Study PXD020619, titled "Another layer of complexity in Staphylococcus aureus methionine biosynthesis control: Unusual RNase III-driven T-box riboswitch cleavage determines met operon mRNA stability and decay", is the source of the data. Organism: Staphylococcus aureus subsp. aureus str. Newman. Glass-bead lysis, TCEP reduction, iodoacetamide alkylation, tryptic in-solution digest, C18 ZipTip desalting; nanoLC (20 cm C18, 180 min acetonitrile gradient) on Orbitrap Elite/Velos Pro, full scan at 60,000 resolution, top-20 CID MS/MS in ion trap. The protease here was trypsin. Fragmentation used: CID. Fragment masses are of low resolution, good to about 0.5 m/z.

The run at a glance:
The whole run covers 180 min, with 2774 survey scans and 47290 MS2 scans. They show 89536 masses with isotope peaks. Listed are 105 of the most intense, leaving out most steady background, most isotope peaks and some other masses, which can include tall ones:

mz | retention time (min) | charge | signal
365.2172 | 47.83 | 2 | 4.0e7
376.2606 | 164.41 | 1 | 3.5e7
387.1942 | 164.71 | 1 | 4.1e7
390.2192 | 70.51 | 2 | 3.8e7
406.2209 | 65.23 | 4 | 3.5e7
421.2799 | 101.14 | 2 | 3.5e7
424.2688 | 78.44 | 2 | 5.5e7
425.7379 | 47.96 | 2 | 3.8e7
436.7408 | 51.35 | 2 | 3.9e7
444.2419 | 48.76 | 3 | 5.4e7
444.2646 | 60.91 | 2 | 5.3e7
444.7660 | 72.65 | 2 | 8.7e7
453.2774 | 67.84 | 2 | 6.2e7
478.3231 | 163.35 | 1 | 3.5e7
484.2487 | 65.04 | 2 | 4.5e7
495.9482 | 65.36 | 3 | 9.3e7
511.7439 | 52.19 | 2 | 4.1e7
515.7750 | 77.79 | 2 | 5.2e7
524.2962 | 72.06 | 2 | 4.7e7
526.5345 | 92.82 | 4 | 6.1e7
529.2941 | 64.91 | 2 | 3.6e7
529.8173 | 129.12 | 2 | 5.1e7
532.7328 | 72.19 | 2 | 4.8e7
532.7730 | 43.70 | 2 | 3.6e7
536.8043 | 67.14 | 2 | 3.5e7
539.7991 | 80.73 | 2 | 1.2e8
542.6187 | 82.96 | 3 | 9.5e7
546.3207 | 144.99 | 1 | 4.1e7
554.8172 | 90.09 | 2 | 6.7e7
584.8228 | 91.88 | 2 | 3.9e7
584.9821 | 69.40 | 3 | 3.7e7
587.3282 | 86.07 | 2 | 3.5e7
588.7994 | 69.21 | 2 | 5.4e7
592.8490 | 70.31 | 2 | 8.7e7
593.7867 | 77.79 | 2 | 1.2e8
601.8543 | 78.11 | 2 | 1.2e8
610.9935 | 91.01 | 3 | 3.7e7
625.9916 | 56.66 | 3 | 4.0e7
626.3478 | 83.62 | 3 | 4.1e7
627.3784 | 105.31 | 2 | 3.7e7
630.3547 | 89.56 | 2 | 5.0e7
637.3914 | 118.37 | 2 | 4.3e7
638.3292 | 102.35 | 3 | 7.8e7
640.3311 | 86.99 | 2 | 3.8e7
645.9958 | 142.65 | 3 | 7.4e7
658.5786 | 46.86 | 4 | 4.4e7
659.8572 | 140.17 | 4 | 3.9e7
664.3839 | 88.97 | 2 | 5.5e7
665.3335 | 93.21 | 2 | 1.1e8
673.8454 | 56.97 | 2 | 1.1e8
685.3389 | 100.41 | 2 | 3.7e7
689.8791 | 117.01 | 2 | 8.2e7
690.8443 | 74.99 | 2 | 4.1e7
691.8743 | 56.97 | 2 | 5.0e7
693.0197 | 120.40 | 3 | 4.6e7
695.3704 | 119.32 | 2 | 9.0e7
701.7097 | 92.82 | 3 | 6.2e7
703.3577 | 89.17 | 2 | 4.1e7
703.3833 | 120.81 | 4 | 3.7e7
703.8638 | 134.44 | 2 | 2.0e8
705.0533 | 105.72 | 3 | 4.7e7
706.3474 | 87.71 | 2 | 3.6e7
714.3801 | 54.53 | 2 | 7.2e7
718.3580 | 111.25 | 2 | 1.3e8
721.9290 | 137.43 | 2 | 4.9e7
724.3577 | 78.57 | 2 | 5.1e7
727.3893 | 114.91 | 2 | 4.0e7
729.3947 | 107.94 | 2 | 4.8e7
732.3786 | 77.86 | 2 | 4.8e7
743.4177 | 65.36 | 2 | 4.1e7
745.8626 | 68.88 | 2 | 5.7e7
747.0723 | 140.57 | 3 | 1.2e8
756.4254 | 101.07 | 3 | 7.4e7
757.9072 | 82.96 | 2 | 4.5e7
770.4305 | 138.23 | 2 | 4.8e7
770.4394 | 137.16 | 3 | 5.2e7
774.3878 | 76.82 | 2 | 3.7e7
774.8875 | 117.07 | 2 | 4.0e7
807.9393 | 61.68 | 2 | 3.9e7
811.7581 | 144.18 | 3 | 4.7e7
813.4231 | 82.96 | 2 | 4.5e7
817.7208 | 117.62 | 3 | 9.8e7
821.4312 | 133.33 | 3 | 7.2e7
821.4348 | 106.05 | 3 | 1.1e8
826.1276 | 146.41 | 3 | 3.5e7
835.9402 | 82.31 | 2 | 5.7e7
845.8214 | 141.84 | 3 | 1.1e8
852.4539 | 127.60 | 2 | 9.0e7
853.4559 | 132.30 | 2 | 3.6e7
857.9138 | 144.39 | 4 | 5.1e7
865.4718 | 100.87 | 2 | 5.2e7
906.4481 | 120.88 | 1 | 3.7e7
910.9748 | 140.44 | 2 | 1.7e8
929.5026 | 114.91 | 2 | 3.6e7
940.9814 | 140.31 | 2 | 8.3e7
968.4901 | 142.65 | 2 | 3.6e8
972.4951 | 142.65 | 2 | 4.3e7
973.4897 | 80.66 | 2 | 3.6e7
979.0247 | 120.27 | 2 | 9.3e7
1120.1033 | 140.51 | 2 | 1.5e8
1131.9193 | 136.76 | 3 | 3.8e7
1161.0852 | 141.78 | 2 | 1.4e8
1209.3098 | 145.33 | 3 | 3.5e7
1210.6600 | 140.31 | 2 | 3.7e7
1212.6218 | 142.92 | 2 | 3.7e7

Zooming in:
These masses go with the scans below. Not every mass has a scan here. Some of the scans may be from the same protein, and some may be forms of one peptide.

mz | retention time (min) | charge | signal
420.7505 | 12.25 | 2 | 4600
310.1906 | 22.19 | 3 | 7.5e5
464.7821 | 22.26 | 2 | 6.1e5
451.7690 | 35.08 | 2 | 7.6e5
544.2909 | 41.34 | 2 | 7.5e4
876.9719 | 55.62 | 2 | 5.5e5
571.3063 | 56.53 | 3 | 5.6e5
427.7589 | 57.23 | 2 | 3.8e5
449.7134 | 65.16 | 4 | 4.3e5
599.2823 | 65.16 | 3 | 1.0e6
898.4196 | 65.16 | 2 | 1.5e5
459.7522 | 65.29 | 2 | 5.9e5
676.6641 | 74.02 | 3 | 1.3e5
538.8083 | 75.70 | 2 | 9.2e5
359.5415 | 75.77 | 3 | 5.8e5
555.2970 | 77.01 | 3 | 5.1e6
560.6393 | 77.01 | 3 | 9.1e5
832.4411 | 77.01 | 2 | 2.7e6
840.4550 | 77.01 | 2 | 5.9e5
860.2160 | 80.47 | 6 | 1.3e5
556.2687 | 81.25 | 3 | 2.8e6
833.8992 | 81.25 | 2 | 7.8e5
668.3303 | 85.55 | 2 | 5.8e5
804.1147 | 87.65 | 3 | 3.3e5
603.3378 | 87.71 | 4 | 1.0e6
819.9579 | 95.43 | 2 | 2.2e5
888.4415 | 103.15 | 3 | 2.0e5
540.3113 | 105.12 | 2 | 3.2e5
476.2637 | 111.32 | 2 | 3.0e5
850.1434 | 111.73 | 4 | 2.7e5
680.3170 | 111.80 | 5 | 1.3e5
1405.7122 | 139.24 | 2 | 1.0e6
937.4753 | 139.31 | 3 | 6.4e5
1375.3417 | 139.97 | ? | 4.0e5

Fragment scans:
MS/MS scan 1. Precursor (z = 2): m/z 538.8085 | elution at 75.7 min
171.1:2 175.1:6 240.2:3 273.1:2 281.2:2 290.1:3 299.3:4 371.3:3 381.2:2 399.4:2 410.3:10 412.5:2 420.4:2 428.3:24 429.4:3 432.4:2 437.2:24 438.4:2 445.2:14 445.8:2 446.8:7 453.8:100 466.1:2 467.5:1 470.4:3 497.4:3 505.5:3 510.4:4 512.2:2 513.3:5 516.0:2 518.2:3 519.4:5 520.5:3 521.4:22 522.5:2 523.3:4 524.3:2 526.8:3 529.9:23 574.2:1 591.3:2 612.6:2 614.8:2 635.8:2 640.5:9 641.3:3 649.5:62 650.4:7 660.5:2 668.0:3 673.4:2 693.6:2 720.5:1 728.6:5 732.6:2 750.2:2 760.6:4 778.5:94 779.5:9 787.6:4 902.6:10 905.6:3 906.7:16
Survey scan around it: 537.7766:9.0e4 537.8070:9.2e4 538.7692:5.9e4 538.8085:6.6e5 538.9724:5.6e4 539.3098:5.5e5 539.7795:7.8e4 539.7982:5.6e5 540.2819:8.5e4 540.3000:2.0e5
Marked peaks: y1 +R = 175.1, y2 +D = 290.1, y3 +F = 437.2, y5 +IV = 649.5, y6 +E = 778.5, y7 +K = 906.7, y7(2+) = 453.8, y8(2+) +I = 510.4, b3 +GIK = 299.3, b4 +E = 428.3, b6 +IV = 640.5, b7 +F = 787.6, b8 +D = 902.6, y2-NH3 = 273.1, y4-NH3 = 519.4, y6-H2O = 760.6, b3-H2O = 281.2, b4-H2O = 410.3, b5-H2O = 523.3, precursor-H2O(2+) = 529.9, b4 iso1 = 429.4, y3 iso1 = 438.4, y5 iso1 = 650.4, y6 iso1 = 779.5
Proposed peptides:
1) GIKEIVFDR	firm
Protein: Large ribosomal subunit protein uL18 (rplR, A6QJ76)

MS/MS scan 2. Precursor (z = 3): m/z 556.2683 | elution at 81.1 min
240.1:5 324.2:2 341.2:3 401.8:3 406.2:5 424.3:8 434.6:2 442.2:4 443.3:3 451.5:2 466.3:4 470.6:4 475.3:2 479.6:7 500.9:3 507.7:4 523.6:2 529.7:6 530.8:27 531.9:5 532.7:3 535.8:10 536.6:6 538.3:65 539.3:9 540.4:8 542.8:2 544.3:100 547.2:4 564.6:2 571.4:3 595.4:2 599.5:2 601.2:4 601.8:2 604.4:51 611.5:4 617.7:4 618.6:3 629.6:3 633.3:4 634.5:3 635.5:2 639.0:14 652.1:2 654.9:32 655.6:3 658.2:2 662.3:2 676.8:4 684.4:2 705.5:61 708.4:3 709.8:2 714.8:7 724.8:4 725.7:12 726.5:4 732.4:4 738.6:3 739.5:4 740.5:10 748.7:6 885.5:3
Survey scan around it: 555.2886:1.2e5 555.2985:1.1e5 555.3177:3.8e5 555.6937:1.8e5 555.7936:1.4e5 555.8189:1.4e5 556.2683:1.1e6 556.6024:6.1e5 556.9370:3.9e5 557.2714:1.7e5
Marked peaks: y7(2+) = 401.8, y8(2+) +E = 466.3, y9(2+) +E = 530.8, y10(2+) +F = 604.4, y11(2+) +T = 654.9, y12(2+) +T = 705.5, b2-H2O = 240.1, b3-H2O = 341.2, b4-H2O = 442.2, b7-H2O(2+) = 424.3
Proposed peptides:
1) EQTTFEEALDEAKR	firm
Protein: Homoserine dehydrogenase (metL, A0A0H3K8E1)

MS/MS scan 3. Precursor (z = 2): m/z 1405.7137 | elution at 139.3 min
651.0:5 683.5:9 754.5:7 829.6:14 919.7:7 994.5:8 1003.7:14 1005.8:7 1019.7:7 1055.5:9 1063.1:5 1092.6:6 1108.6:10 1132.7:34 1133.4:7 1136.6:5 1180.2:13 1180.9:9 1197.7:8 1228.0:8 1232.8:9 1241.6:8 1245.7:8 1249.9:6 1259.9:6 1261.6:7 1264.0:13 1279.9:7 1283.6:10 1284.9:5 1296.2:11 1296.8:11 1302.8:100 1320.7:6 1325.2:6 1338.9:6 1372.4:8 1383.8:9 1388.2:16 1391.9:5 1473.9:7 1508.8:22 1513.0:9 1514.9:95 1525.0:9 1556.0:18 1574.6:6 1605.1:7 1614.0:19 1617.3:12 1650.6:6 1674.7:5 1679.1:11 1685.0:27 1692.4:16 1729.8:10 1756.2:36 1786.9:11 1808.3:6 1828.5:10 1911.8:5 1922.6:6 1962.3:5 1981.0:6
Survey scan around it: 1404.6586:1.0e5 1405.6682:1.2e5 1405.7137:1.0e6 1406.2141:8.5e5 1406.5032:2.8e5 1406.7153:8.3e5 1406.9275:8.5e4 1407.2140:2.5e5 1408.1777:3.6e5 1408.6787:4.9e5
Marked peaks: y7 = 829.6, y9 +SS = 1003.7, y10 +E = 1132.7, y11 +L = 1245.7, y12 +G = 1302.8, y14 +IV = 1514.9, y15 +V = 1614.0, y16 +A = 1685.0, y17 +A = 1756.2, y23(2+) = 1264.0, y24(2+) +N = 1320.7, b9 = 1055.5, b11 +AA = 1197.7, b12 +V = 1296.8, b14 +IV = 1508.8, b16 +GL = 1679.1, y13-H2O = 1383.8, b10-H2O = 1108.6, b13-H2O = 1391.9
Proposed peptides:
1) VANYDNQSYAAVIVGLESSPEELITK	good
Protein: Homoserine dehydrogenase (metL, A0A0H3K8E1)

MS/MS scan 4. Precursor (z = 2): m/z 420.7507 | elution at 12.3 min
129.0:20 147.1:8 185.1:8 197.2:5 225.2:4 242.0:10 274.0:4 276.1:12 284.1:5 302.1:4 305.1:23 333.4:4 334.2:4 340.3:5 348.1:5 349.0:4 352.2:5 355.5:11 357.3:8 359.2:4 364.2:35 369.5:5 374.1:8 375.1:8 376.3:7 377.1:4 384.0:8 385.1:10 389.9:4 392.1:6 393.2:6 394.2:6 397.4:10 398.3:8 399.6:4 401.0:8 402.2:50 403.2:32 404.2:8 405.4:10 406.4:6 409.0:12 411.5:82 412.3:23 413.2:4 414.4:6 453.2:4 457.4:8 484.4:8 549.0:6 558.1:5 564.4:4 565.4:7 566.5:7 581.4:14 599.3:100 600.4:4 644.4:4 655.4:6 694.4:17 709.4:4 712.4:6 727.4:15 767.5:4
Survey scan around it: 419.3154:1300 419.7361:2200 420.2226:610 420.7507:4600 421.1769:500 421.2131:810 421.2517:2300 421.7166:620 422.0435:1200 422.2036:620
Marked peaks: y1 +K = 147.1, y3 +HI = 397.4, y4 +S = 484.4, y5 +D = 599.3, y6 +K = 727.4, y6(2+) = 364.2, b3 +IKD = 357.3, b5 +SH = 581.4, b6 +I = 694.4, y6-H2O = 709.4, b2-NH3 = 225.2, b5-NH3 = 564.4, precursor-H2O(2+) = 411.5, y5 iso1 = 600.4
Proposed peptides:
1) IKDSHIK	firm
Protein: tRNA pseudouridine synthase B (truB, A6QGH0)

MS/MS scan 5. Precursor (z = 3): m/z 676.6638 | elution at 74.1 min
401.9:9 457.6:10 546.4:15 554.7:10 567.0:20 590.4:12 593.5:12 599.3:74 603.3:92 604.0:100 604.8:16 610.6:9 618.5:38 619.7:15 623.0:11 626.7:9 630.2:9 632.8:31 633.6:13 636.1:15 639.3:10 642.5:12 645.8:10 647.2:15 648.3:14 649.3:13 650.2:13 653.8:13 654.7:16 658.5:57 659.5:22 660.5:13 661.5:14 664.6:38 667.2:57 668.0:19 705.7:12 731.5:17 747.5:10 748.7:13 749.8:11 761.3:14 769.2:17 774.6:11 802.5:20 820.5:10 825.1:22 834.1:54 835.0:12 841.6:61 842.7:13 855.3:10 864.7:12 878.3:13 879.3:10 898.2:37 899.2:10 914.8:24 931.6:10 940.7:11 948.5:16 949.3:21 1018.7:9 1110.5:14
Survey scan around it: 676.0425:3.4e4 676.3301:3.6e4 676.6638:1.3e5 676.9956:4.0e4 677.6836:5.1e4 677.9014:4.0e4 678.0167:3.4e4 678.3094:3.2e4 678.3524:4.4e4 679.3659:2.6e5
Marked peaks: y6 = 731.5, y7 +A = 802.5, y8 +E = 931.6, y14(2+) = 834.1, y15(2+) +K = 898.2, y15(3+) = 599.3, y16(2+) +T = 948.5, y16(3+) = 632.8, b7 = 820.5, y5 or b5 = 618.5, y12(2+) or b12(2+) = 705.7
Proposed peptides:
1) MTKEQTTFEEALDEAKR at M+1	firm
Protein: Homoserine dehydrogenase (metL, A0A0H3K8E1)

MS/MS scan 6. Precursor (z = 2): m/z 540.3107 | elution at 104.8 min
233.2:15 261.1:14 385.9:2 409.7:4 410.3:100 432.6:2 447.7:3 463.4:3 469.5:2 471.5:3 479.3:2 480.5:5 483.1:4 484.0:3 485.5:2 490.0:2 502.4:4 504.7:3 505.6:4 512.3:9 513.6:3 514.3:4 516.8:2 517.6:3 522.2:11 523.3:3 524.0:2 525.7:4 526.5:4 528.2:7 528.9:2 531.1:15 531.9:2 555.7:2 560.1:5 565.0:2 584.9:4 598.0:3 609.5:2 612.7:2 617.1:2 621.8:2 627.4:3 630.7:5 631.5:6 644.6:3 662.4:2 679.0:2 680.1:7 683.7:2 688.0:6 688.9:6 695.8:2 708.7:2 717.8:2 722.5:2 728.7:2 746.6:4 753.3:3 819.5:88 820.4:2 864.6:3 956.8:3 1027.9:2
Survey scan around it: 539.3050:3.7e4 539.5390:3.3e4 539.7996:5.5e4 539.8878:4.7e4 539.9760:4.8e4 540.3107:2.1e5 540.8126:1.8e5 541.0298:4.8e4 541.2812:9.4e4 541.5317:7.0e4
Marked peaks: y4 = 480.5, y5 +E = 609.5, y6 +L = 722.5, y7 +P = 819.5, y7(2+) = 410.3, b2 +LF = 261.1, b4 +PL = 471.5, y4-NH3 = 463.4, a2 = 233.2, precursor-H2O(2+) = 531.1
Proposed peptides:
1) LFPLEYGLK	firm
Protein: tRNA pseudouridine synthase B (truB, A6QGH0)

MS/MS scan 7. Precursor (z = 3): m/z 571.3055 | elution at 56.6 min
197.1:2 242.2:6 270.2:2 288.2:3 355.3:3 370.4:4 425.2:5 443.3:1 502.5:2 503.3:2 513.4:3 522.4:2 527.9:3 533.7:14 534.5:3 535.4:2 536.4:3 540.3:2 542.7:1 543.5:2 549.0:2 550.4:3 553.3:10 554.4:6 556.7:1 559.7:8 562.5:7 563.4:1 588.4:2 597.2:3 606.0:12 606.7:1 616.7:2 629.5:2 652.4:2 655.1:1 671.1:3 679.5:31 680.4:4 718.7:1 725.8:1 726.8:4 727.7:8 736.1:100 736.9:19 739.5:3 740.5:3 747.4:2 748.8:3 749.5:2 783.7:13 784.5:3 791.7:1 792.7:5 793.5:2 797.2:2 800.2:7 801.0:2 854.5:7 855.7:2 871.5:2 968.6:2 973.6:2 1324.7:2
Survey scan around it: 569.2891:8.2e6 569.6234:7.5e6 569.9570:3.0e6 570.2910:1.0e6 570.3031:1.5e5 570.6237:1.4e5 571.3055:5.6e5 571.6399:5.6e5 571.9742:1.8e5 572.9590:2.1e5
Marked peaks: b7 = 739.5, b7(2+) = 370.4, b8 +D = 854.5, b11(2+) +ENL = 606.0, b13(2+) +QN = 726.8, b14(2+) +L = 783.7, y2-H2O = 242.2, b2-NH3 = 197.1, b4-NH3 = 425.2, b10-H2O(2+) = 540.3, b8 iso1 = 855.7
Proposed peptides:
1) RGIDLPSDENLQNLK	good
Protein: HTH cro/C1-type domain-containing protein (SAP099B_013, D2JBY9)

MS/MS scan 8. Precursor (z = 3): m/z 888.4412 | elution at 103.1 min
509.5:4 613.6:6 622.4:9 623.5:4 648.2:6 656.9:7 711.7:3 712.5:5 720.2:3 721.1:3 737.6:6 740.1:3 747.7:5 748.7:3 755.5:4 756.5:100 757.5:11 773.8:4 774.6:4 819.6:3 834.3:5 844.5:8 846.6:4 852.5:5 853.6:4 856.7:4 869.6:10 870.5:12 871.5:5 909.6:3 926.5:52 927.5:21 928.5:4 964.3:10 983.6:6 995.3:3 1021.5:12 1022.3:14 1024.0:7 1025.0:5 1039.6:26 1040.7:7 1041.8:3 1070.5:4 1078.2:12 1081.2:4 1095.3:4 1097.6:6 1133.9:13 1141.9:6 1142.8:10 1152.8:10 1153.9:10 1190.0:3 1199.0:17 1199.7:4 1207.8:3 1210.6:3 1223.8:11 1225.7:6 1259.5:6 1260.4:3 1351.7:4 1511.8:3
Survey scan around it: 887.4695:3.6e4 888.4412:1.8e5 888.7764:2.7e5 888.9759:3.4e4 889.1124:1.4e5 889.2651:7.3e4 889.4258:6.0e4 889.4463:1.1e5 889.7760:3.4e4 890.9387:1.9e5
Marked peaks: y6 = 755.5, y8 +GN = 926.5, y9 +I = 1039.6, y10 +L = 1152.8, y11 +A = 1223.8, y12 +Q = 1351.7, y13(2+) +S = 720.2, y17(2+) = 964.3, y19(2+) +ID = 1078.2, y21(2+) +IQ = 1199.0, b5 = 509.5, b6 +I = 622.4, b9 +DDM = 983.6, b10 +N = 1097.6, b11 +Q = 1225.7, b12(2+) +S = 656.9, b14 +QA = 1511.8, b14(2+) = 756.5, y8-NH3 = 909.6, b11-H2O = 1207.8, y7 or b16(2+) = 869.6, y18(2+) or y9-H2O = 1021.5, y8 iso1 = 927.5, y9 iso1 = 1040.7
Proposed peptides:
1) PGIIQIDDMNQSQALIGNNDEHLK	firm
Protein: PhoH-like protein (phoH, A0A0H3KCZ9)

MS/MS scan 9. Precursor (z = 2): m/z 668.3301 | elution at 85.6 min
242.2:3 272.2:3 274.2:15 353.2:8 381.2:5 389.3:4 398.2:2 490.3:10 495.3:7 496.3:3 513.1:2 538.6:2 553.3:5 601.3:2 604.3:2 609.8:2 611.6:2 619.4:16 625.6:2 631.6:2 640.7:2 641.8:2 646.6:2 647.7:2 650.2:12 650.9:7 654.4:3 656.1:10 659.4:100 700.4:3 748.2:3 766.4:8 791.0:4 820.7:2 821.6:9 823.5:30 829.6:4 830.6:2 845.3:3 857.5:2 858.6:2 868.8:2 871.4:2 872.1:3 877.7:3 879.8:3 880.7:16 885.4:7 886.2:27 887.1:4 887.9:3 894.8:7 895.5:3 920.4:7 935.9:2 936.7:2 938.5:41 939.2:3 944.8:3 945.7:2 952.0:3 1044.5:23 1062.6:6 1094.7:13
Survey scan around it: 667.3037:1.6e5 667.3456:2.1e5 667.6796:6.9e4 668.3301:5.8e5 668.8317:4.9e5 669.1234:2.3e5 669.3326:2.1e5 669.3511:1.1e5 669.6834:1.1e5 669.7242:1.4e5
Marked peaks: y2 +VR = 274.2, y3 +D = 389.3, y4 +T = 490.3, y5 +E = 619.4, y6 +F = 766.4, y7 +G = 823.5, y8 +D = 938.5, y10 +GV = 1094.7, y11(2+) +L = 604.3, b2 +QL = 242.2, b10 = 1062.6, y5-H2O = 601.3, y8-H2O = 920.4, b4-NH3 = 381.2, b5-H2O = 495.3, b6-NH3 = 553.3, b7-NH3 = 700.4, b10-H2O = 1044.5, precursor-H2O(2+) = 659.4
Proposed peptides:
1) QLGVDGFETDVR	firm
Protein: Uncharacterized protein (NWMN_0984, A0A0H3KFR4)

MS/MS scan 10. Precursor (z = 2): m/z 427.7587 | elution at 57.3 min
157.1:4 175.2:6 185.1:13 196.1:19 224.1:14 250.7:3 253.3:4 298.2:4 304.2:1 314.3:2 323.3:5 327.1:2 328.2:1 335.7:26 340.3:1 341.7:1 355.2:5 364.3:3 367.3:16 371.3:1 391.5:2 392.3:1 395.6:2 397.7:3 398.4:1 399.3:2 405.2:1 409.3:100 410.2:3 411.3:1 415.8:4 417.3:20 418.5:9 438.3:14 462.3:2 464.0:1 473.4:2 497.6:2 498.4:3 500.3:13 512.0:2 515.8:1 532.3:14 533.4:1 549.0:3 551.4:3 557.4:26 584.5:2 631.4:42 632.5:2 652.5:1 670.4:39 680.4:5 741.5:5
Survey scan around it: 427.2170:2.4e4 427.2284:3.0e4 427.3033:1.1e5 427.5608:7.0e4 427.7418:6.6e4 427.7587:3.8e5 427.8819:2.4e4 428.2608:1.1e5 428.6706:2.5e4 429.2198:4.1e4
Marked peaks: y1 +R = 175.2, y4 +PVE = 500.3, y4(2+) = 250.7, y5 +G = 557.4, y6 +I = 670.4, y6(2+) = 335.7, y7 +A = 741.5, b2 +IA = 185.1, b3 +I = 298.2, b4 +G = 355.2, b6 +PV = 551.4, b7 +E = 680.4
Proposed peptides:
1) IAIGPVER	firm
Protein: Uncharacterized protein (NWMN_0711, A0A0H3KF44)

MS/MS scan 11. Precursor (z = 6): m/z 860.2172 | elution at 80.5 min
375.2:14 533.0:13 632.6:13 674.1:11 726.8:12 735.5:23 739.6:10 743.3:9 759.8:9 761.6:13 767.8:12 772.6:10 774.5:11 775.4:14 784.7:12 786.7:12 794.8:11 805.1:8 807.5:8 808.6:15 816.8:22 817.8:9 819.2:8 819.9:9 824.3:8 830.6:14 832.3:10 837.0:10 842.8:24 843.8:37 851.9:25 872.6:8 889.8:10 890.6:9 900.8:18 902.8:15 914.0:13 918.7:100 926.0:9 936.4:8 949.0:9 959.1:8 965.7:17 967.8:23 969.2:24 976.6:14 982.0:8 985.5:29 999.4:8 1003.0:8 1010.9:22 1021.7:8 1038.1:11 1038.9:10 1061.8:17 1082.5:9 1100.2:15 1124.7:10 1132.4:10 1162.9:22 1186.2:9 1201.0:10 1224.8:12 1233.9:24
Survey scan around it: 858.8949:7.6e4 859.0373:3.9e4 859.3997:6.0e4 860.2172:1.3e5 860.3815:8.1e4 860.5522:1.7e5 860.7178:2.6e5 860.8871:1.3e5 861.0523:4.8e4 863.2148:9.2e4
Marked peaks: no ion series assigned
Proposed peptides: unknown

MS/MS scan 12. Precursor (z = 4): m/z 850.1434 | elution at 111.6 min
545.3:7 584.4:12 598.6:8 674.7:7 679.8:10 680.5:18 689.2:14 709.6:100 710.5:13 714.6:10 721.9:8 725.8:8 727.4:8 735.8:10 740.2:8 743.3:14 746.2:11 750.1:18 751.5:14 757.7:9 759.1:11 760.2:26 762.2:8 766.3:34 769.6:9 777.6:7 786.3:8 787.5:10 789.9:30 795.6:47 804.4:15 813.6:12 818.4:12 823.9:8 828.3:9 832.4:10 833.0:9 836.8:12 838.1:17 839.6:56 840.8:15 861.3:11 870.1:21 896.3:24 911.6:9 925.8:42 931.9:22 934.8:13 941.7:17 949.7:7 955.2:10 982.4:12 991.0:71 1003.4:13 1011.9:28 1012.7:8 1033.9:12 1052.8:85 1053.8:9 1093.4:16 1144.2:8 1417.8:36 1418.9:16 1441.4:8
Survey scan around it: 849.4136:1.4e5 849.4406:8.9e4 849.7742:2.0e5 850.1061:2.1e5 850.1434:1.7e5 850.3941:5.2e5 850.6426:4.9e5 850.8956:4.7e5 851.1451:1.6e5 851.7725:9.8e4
Marked peaks: y5 = 680.5, y6 +A = 751.5, y12 = 1417.8, y12(2+) = 709.6, y13(2+) +I = 766.3, y14(2+) +F = 839.6, y15(2+) +I = 896.3, y16(2+) +A = 931.9, y17(2+) +C(cam) = 1011.9, y17(3+) = 674.7, y18(2+) +Y = 1093.4, y23(3+) = 941.7, y26(3+) +GEF = 1052.8, b11(2+) = 689.2, b13(2+) +C(cam)A = 804.4, b14(2+) +I = 861.3, b15(2+) +F = 934.8, b16(2+) +I = 991.0, b24(2+) = 1441.4, b8-H2O = 911.6, b15-H2O(2+) = 925.8, y12 iso1 = 1418.9
Proposed peptides:
1) EIGEFSEHHFYC(cam)AIFIPSTEDHAYQLEK	firm
Protein: Signal transduction protein TRAP (traP, Q7A2Q4)

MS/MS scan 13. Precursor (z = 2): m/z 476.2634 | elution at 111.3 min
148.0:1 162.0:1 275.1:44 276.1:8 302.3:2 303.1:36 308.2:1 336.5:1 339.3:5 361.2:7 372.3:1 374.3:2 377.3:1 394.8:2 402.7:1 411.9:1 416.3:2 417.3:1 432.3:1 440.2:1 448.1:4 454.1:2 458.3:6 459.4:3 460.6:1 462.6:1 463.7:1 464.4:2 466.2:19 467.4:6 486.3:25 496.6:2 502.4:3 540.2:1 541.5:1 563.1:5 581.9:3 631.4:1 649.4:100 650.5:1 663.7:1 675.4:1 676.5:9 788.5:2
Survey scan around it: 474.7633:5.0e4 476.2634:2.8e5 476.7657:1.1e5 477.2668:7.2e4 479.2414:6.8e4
Marked peaks: no ion series assigned
Proposed peptides: unassigned

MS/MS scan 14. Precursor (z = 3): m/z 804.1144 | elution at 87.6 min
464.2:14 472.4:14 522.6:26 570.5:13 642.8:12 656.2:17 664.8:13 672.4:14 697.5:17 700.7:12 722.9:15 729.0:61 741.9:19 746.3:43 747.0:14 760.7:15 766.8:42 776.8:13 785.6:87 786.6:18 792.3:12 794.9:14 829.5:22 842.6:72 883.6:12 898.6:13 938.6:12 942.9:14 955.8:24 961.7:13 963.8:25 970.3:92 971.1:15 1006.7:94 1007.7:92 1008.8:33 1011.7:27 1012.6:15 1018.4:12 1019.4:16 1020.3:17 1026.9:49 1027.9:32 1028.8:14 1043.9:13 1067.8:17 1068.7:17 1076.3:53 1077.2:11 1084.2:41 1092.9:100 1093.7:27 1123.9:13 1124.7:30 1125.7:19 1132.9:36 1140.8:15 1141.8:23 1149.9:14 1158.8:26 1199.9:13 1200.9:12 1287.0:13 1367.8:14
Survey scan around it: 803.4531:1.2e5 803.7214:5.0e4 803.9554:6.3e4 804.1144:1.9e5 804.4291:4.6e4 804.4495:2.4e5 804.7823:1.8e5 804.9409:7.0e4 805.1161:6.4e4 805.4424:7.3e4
Marked peaks: y4 = 472.4, y7 +NKD = 829.5, y8 +L = 942.9, y9 +T = 1043.9, y9(2+) = 522.6, y10 +D = 1158.8, y11 +Q = 1287.0, y12(2+) +I = 700.7, y16(2+) = 963.8, y18(2+) +EE = 1092.9, y18(3+) = 729.0, y19(3+) +I = 766.8, b7 = 883.6, b8 +Q = 1011.7, b9 +I = 1124.7, b11 +QD = 1367.8, b16(2+) = 970.3, b17(2+) +I = 1026.9, b18(2+) +V = 1076.3, b19(2+) +I = 1132.9, y5-NH3 = 570.5, y6-H2O = 697.5, b19-H2O(2+) = 1123.9, b8 iso1 = 1012.6, b9 iso1 = 1125.7
Proposed peptides:
1) IIEENRQQIQDTLNKDIVIK	firm
Protein: Homoserine dehydrogenase (metL, A0A0H3K8E1)

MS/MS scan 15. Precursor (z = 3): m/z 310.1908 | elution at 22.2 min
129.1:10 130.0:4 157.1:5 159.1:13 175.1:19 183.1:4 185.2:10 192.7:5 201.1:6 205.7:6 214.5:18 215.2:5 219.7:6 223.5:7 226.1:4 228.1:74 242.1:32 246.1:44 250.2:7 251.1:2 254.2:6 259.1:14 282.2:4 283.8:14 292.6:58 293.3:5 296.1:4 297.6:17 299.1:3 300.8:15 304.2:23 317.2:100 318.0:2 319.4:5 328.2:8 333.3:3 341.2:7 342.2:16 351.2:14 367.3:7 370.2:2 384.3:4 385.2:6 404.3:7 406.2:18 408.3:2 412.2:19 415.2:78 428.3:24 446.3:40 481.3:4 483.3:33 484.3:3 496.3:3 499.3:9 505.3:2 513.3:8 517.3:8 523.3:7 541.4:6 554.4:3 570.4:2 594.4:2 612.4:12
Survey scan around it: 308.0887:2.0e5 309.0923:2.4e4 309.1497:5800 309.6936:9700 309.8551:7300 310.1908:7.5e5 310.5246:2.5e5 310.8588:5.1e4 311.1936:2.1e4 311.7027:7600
Marked peaks: y1 +R = 175.1, y2 +A = 246.1, y3 +A = 317.2, y3(2+) = 159.1, y4 +E = 446.3, y5 +A = 517.3, y5(2+) = 259.1, y7(2+) +AL = 351.2, y8(2+) +K = 415.2, b2 +VK = 228.1, b4 +AL = 412.2, b5 +A = 483.3, b5(2+) = 242.1, b6 +E = 612.4, y1-H2O = 157.1, y5-H2O = 499.3, y8-H2O(2+) = 406.2, b3-NH3 = 282.2, b6-H2O(2+) = 297.6, b7(2+) or y7-H2O(2+) = 342.2, precursor-H2O(3+) = 304.2, b5 iso1 = 484.3
Proposed peptides:
1) VKALAEAAR	firm
Protein: Large ribosomal subunit protein uL18 (rplR, A6QJ76)

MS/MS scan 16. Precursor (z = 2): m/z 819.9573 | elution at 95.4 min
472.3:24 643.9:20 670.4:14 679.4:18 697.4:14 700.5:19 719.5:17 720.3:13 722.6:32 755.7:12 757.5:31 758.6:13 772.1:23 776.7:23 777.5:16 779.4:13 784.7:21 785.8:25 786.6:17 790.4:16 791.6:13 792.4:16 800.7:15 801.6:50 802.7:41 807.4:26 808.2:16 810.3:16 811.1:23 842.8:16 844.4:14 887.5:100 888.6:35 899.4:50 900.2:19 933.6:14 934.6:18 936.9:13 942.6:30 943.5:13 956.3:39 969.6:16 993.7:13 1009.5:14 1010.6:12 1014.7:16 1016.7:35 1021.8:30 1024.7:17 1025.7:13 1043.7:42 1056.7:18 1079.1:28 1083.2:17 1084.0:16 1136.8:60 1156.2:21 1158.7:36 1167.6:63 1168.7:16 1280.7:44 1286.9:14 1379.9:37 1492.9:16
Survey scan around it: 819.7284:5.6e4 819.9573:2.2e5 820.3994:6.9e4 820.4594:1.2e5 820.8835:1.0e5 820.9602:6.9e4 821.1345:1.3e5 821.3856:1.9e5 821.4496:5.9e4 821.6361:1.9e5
Against scan 14, the neutral mass is about 771.42 Da lighter. The peaks in common include scan 14's y4, y8, y9, y10, y11 and y12(2+).
Marked peaks: y4 = 472.3, y8 = 942.6, y9 +T = 1043.7, y10 +D = 1158.7, y11 +Q = 1286.9, y11(2+) = 643.9, y12(2+) +I = 700.5, b6 = 697.4, b10 = 1167.6, b11 +I = 1280.7, b13 +VI = 1492.9, b6-H2O = 679.4, b7-H2O = 792.4, precursor-H2O(2+) = 811.1, y8 iso1 = 943.5, b10 iso1 = 1168.7
Proposed peptides:
1) (pyro)-QQIQDTLNKDIVIK	firm
Protein: Homoserine dehydrogenase (metL, A0A0H3K8E1)

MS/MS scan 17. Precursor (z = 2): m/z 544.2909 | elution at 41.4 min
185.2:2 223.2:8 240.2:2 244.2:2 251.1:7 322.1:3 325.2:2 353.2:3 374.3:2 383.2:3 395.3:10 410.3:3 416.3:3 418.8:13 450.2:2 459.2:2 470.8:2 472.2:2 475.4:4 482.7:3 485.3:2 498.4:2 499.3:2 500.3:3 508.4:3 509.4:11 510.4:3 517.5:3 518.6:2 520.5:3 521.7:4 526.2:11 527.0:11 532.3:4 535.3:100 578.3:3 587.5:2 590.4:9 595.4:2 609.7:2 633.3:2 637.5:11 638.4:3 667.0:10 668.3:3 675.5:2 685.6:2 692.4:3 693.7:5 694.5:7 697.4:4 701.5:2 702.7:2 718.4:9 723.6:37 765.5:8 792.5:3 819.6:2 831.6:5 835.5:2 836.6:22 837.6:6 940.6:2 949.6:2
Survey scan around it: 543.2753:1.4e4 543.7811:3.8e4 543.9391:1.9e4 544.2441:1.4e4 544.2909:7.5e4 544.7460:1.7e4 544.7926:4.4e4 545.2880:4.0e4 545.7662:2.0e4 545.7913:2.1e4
Marked peaks: y3 +LNK = 374.3, y4 +T = 475.4, y5 +D = 590.4, y6 +Q = 718.4, y7 +I = 831.6, b4 = 498.4, y2-NH3 = 244.2, y6-NH3 = 701.5, b2-NH3 = 240.2, b3-NH3 = 353.2, b6-NH3 = 697.4, precursor-H2O(2+) = 535.3
Proposed peptides:
1) QQIQDTLNK	firm
Protein: Homoserine dehydrogenase (metL, A0A0H3K8E1)

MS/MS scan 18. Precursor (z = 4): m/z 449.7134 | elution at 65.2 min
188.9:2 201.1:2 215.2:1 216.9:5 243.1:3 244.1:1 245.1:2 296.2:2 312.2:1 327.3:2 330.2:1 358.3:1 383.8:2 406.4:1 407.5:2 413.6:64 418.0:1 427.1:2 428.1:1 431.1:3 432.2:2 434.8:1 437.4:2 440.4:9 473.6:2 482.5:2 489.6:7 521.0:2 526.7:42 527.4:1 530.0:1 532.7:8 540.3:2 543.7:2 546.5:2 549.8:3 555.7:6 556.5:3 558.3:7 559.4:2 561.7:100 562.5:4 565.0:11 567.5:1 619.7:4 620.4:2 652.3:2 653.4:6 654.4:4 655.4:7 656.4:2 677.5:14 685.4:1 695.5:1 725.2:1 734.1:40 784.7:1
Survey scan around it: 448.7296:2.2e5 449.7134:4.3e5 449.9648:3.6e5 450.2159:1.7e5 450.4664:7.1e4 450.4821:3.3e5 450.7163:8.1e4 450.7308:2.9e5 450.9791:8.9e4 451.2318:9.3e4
Marked peaks: y3 +HFK = 431.1, y9(2+) = 619.7, y9(3+) = 413.6, y10(2+) +D = 677.5, y11(2+) +L = 734.1, y13(3+) +SE = 561.7, b2 +IS = 201.1, b5 +ELD = 558.3, b5-H2O = 540.3, b5 iso1 = 559.4
Proposed peptides:
1) ISELDFKENEC(cam)HFK	firm
Protein: tRNA pseudouridine synthase B (truB, A6QGH0)

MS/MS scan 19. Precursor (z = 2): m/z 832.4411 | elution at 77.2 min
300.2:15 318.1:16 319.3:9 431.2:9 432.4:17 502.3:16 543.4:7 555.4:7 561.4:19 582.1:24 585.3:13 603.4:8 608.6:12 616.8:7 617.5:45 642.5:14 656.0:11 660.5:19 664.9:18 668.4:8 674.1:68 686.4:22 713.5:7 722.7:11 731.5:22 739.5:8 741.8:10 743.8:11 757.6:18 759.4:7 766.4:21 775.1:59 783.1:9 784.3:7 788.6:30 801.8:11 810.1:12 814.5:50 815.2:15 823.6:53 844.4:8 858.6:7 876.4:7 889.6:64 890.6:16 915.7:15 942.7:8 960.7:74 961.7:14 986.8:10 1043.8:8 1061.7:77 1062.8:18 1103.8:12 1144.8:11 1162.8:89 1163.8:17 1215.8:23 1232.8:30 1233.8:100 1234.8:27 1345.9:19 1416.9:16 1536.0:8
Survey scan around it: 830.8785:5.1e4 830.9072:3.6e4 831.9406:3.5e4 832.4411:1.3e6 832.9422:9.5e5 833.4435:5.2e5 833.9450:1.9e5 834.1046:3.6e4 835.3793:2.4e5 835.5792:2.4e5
Marked peaks: y3 +ATK = 319.3, y4 +L = 432.4, y5 +E = 561.4, y6 +V = 660.5, y7 +K = 788.6, y8 +T = 889.6, y9 +A = 960.7, y10 +T = 1061.7, y11 +T = 1162.8, y11(2+) = 582.1, y12 +A = 1233.8, y12(2+) = 617.5, y13(2+) +I = 674.1, y14(2+) +D = 731.5, y15(2+) +S = 775.1, b3 +DSD = 318.1, b4 +I = 431.2, b5 +A = 502.3, b6 +T = 603.4, b9 +TAT = 876.4, b11 +KV = 1103.8, b12 +E = 1232.8, b12(2+) = 616.8, b13 +L = 1345.9, b14 +A = 1416.9, b15(2+) +T = 759.4, y5-H2O = 543.4, y6-H2O = 642.5, y9-H2O = 942.7, y11-H2O = 1144.8, y12-H2O = 1215.8, y14-H2O(2+) = 722.7, b3-H2O = 300.2, b6-H2O = 585.3, b7-H2O = 686.4, b9-H2O = 858.6, precursor-H2O(2+) = 823.6, y8 iso1 = 890.6, y9 iso1 = 961.7, y10 iso1 = 1062.8, y11 iso1 = 1163.8, y12 iso1 = 1234.8
Proposed peptides:
1) DSDIATTATKVELATK	firm
Protein: Large ribosomal subunit protein uL18 (rplR, A6QJ76)

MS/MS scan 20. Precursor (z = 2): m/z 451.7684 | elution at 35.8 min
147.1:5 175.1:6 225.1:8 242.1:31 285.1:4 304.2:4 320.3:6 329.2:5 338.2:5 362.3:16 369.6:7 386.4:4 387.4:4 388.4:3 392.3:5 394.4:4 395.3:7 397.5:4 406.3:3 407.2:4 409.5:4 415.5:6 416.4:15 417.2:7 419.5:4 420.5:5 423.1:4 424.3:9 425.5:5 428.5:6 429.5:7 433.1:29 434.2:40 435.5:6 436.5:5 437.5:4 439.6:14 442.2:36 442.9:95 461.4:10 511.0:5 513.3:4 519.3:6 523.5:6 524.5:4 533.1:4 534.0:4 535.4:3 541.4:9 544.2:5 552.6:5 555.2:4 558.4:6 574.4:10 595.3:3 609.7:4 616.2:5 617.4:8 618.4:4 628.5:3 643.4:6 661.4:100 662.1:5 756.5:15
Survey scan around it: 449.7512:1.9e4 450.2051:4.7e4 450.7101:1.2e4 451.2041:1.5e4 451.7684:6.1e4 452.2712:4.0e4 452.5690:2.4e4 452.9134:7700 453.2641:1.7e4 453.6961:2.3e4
Marked peaks: y1 +Q = 147.1, y3 +SK = 362.3, y4 +V = 461.4, y5 +L = 574.4, y6 +S = 661.4, b2 +IQ = 242.1, b3 +S = 329.2, b5 +LV = 541.4, b6 +S = 628.5, b7 +K = 756.5, y6-H2O = 643.4, b2-NH3 = 225.1, b4-H2O = 424.3, precursor-H2O(2+) = 442.9
Proposed peptides:
1) IQSLVSKQ	firm
Protein: Uridine kinase (udk, A6QHF2)

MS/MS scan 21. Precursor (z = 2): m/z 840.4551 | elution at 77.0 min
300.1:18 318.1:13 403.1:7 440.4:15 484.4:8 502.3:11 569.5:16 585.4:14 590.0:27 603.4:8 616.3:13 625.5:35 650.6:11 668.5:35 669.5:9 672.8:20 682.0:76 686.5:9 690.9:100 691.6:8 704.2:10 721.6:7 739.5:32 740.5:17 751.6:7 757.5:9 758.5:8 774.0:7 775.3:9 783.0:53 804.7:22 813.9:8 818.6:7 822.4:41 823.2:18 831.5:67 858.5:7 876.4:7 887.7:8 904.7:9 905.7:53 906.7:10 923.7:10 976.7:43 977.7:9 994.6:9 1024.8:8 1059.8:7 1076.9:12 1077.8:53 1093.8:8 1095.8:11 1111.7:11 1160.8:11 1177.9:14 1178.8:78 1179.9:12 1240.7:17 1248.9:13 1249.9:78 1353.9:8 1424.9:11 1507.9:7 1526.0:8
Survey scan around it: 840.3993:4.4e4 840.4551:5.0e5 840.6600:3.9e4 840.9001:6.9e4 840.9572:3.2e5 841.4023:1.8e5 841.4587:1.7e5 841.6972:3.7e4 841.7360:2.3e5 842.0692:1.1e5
Relative to scan 19, the neutral mass is about 16.03 Da heavier. Shared peaks include that scan's b3, b5, b6 and b9. Shifted by that mass: that scan's y7 to 804.7, y8 to 905.7, y9 to 976.7, y10 to 1077.8, y11 to 1178.8.
Marked peaks: y4 = 440.4, y5 +E = 569.5, y6 +V = 668.5, y7 +K(+8) = 804.7, y8 +T = 905.7, y9 +A = 976.7, y10 +T = 1077.8, y11 +T = 1178.8, y11(2+) = 590.0, y12 +A = 1249.9, y12(2+) = 625.5, y13(2+) +I = 682.0, y14(2+) +D = 739.5, y15(2+) +S = 783.0, b3 +DSD = 318.1, b5 +IA = 502.3, b6 +T = 603.4, b9 +TAT = 876.4, b11 +K(+8)V = 1111.7, b12 +E = 1240.7, b13 +L = 1353.9, b14 +A = 1424.9, b15 +T = 1526.0, y8-H2O = 887.7, y10-H2O = 1059.8, y11-H2O = 1160.8, y15-H2O(2+) = 774.0, b5-H2O = 484.4, b6-H2O = 585.4, b7-H2O = 686.5, b8-H2O = 757.5, b9-H2O = 858.5, b10-H2O = 994.6, b11-H2O = 1093.8, b15-H2O = 1507.9, a4 = 403.1, precursor-H2O(2+) = 831.5, y6 iso1 = 669.5, y8 iso1 = 906.7, y9 iso1 = 977.7, y11 iso1 = 1179.9
Proposed peptides:
1) DSDIATTATK(+8)VELATK(+8)	firm
Protein: Large ribosomal subunit protein uL18 (rplR, A6QJ76)

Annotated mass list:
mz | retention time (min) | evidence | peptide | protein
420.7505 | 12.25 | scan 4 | IKDSHIK | truB
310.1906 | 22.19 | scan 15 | VKALAEAAR | rplR
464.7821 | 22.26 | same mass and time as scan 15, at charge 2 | VKALAEAAR | rplR
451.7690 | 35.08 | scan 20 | IQSLVSKQ | udk
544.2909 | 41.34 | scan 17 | QQIQDTLNK | metL
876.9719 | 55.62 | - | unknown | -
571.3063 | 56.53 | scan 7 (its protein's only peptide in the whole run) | RGIDLPSDENLQNLK | HTH cro/C1-type domain-containing protein (D2JBY9) (rests on one peptide)
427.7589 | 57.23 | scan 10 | IAIGPVER | Uncharacterized protein (A0A0H3KF44)
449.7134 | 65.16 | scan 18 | ISELDFKENEC(cam)HFK | truB
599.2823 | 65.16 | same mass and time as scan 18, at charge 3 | ISELDFKENEC(cam)HFK | truB
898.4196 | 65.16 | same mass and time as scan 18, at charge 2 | ISELDFKENEC(cam)HFK | truB
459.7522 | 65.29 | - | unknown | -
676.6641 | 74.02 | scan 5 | MTKEQTTFEEALDEAKR at M+1 | metL
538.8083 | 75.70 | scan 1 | GIKEIVFDR | rplR
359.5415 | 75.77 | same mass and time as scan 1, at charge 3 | GIKEIVFDR | rplR
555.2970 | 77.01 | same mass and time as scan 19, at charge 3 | DSDIATTATKVELATK | rplR
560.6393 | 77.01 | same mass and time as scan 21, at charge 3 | DSDIATTATK(+8)VELATK(+8) | rplR
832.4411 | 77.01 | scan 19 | DSDIATTATKVELATK | rplR
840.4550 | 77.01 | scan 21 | DSDIATTATK(+8)VELATK(+8) | rplR
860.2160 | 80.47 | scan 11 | unknown | -
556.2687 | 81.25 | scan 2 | EQTTFEEALDEAKR | metL
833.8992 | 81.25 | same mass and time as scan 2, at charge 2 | EQTTFEEALDEAKR | metL
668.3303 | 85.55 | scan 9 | QLGVDGFETDVR | Uncharacterized protein (A0A0H3KFR4)
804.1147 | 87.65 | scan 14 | IIEENRQQIQDTLNKDIVIK | metL
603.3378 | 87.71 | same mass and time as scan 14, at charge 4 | IIEENRQQIQDTLNKDIVIK | metL
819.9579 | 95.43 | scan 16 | (pyro)-QQIQDTLNKDIVIK | metL
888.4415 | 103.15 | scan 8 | PGIIQIDDMNQSQALIGNNDEHLK | phoH
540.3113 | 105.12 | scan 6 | LFPLEYGLK | truB
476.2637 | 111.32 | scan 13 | unknown | -
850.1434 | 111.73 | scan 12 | EIGEFSEHHFYC(cam)AIFIPSTEDHAYQLEK | traP
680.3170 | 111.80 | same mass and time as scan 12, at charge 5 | EIGEFSEHHFYC(cam)AIFIPSTEDHAYQLEK | traP
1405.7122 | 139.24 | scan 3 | VANYDNQSYAAVIVGLESSPEELITK | metL
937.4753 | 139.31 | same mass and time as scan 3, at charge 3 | VANYDNQSYAAVIVGLESSPEELITK | metL
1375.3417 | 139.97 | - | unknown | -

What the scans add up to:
- Scans 1, 15, 19 and 21: 3 peptides of Large ribosomal subunit protein uL18 (rplR, A6QJ76). These scans cover residues 60-75, 88-96 and 105-113 of its 119 residues.
- Scans 2, 3, 5, 14, 16 and 17: 6 peptides of Homoserine dehydrogenase (metL, A0A0H3K8E1). These scans cover residues 21-40, 169-185 and 387-412 of its 426 residues.
- Scans 4, 6 and 18: 3 peptides of tRNA pseudouridine synthase B (truB, A6QGH0). These scans cover residues 155-168, 231-239 and 246-252 of its 305 residues.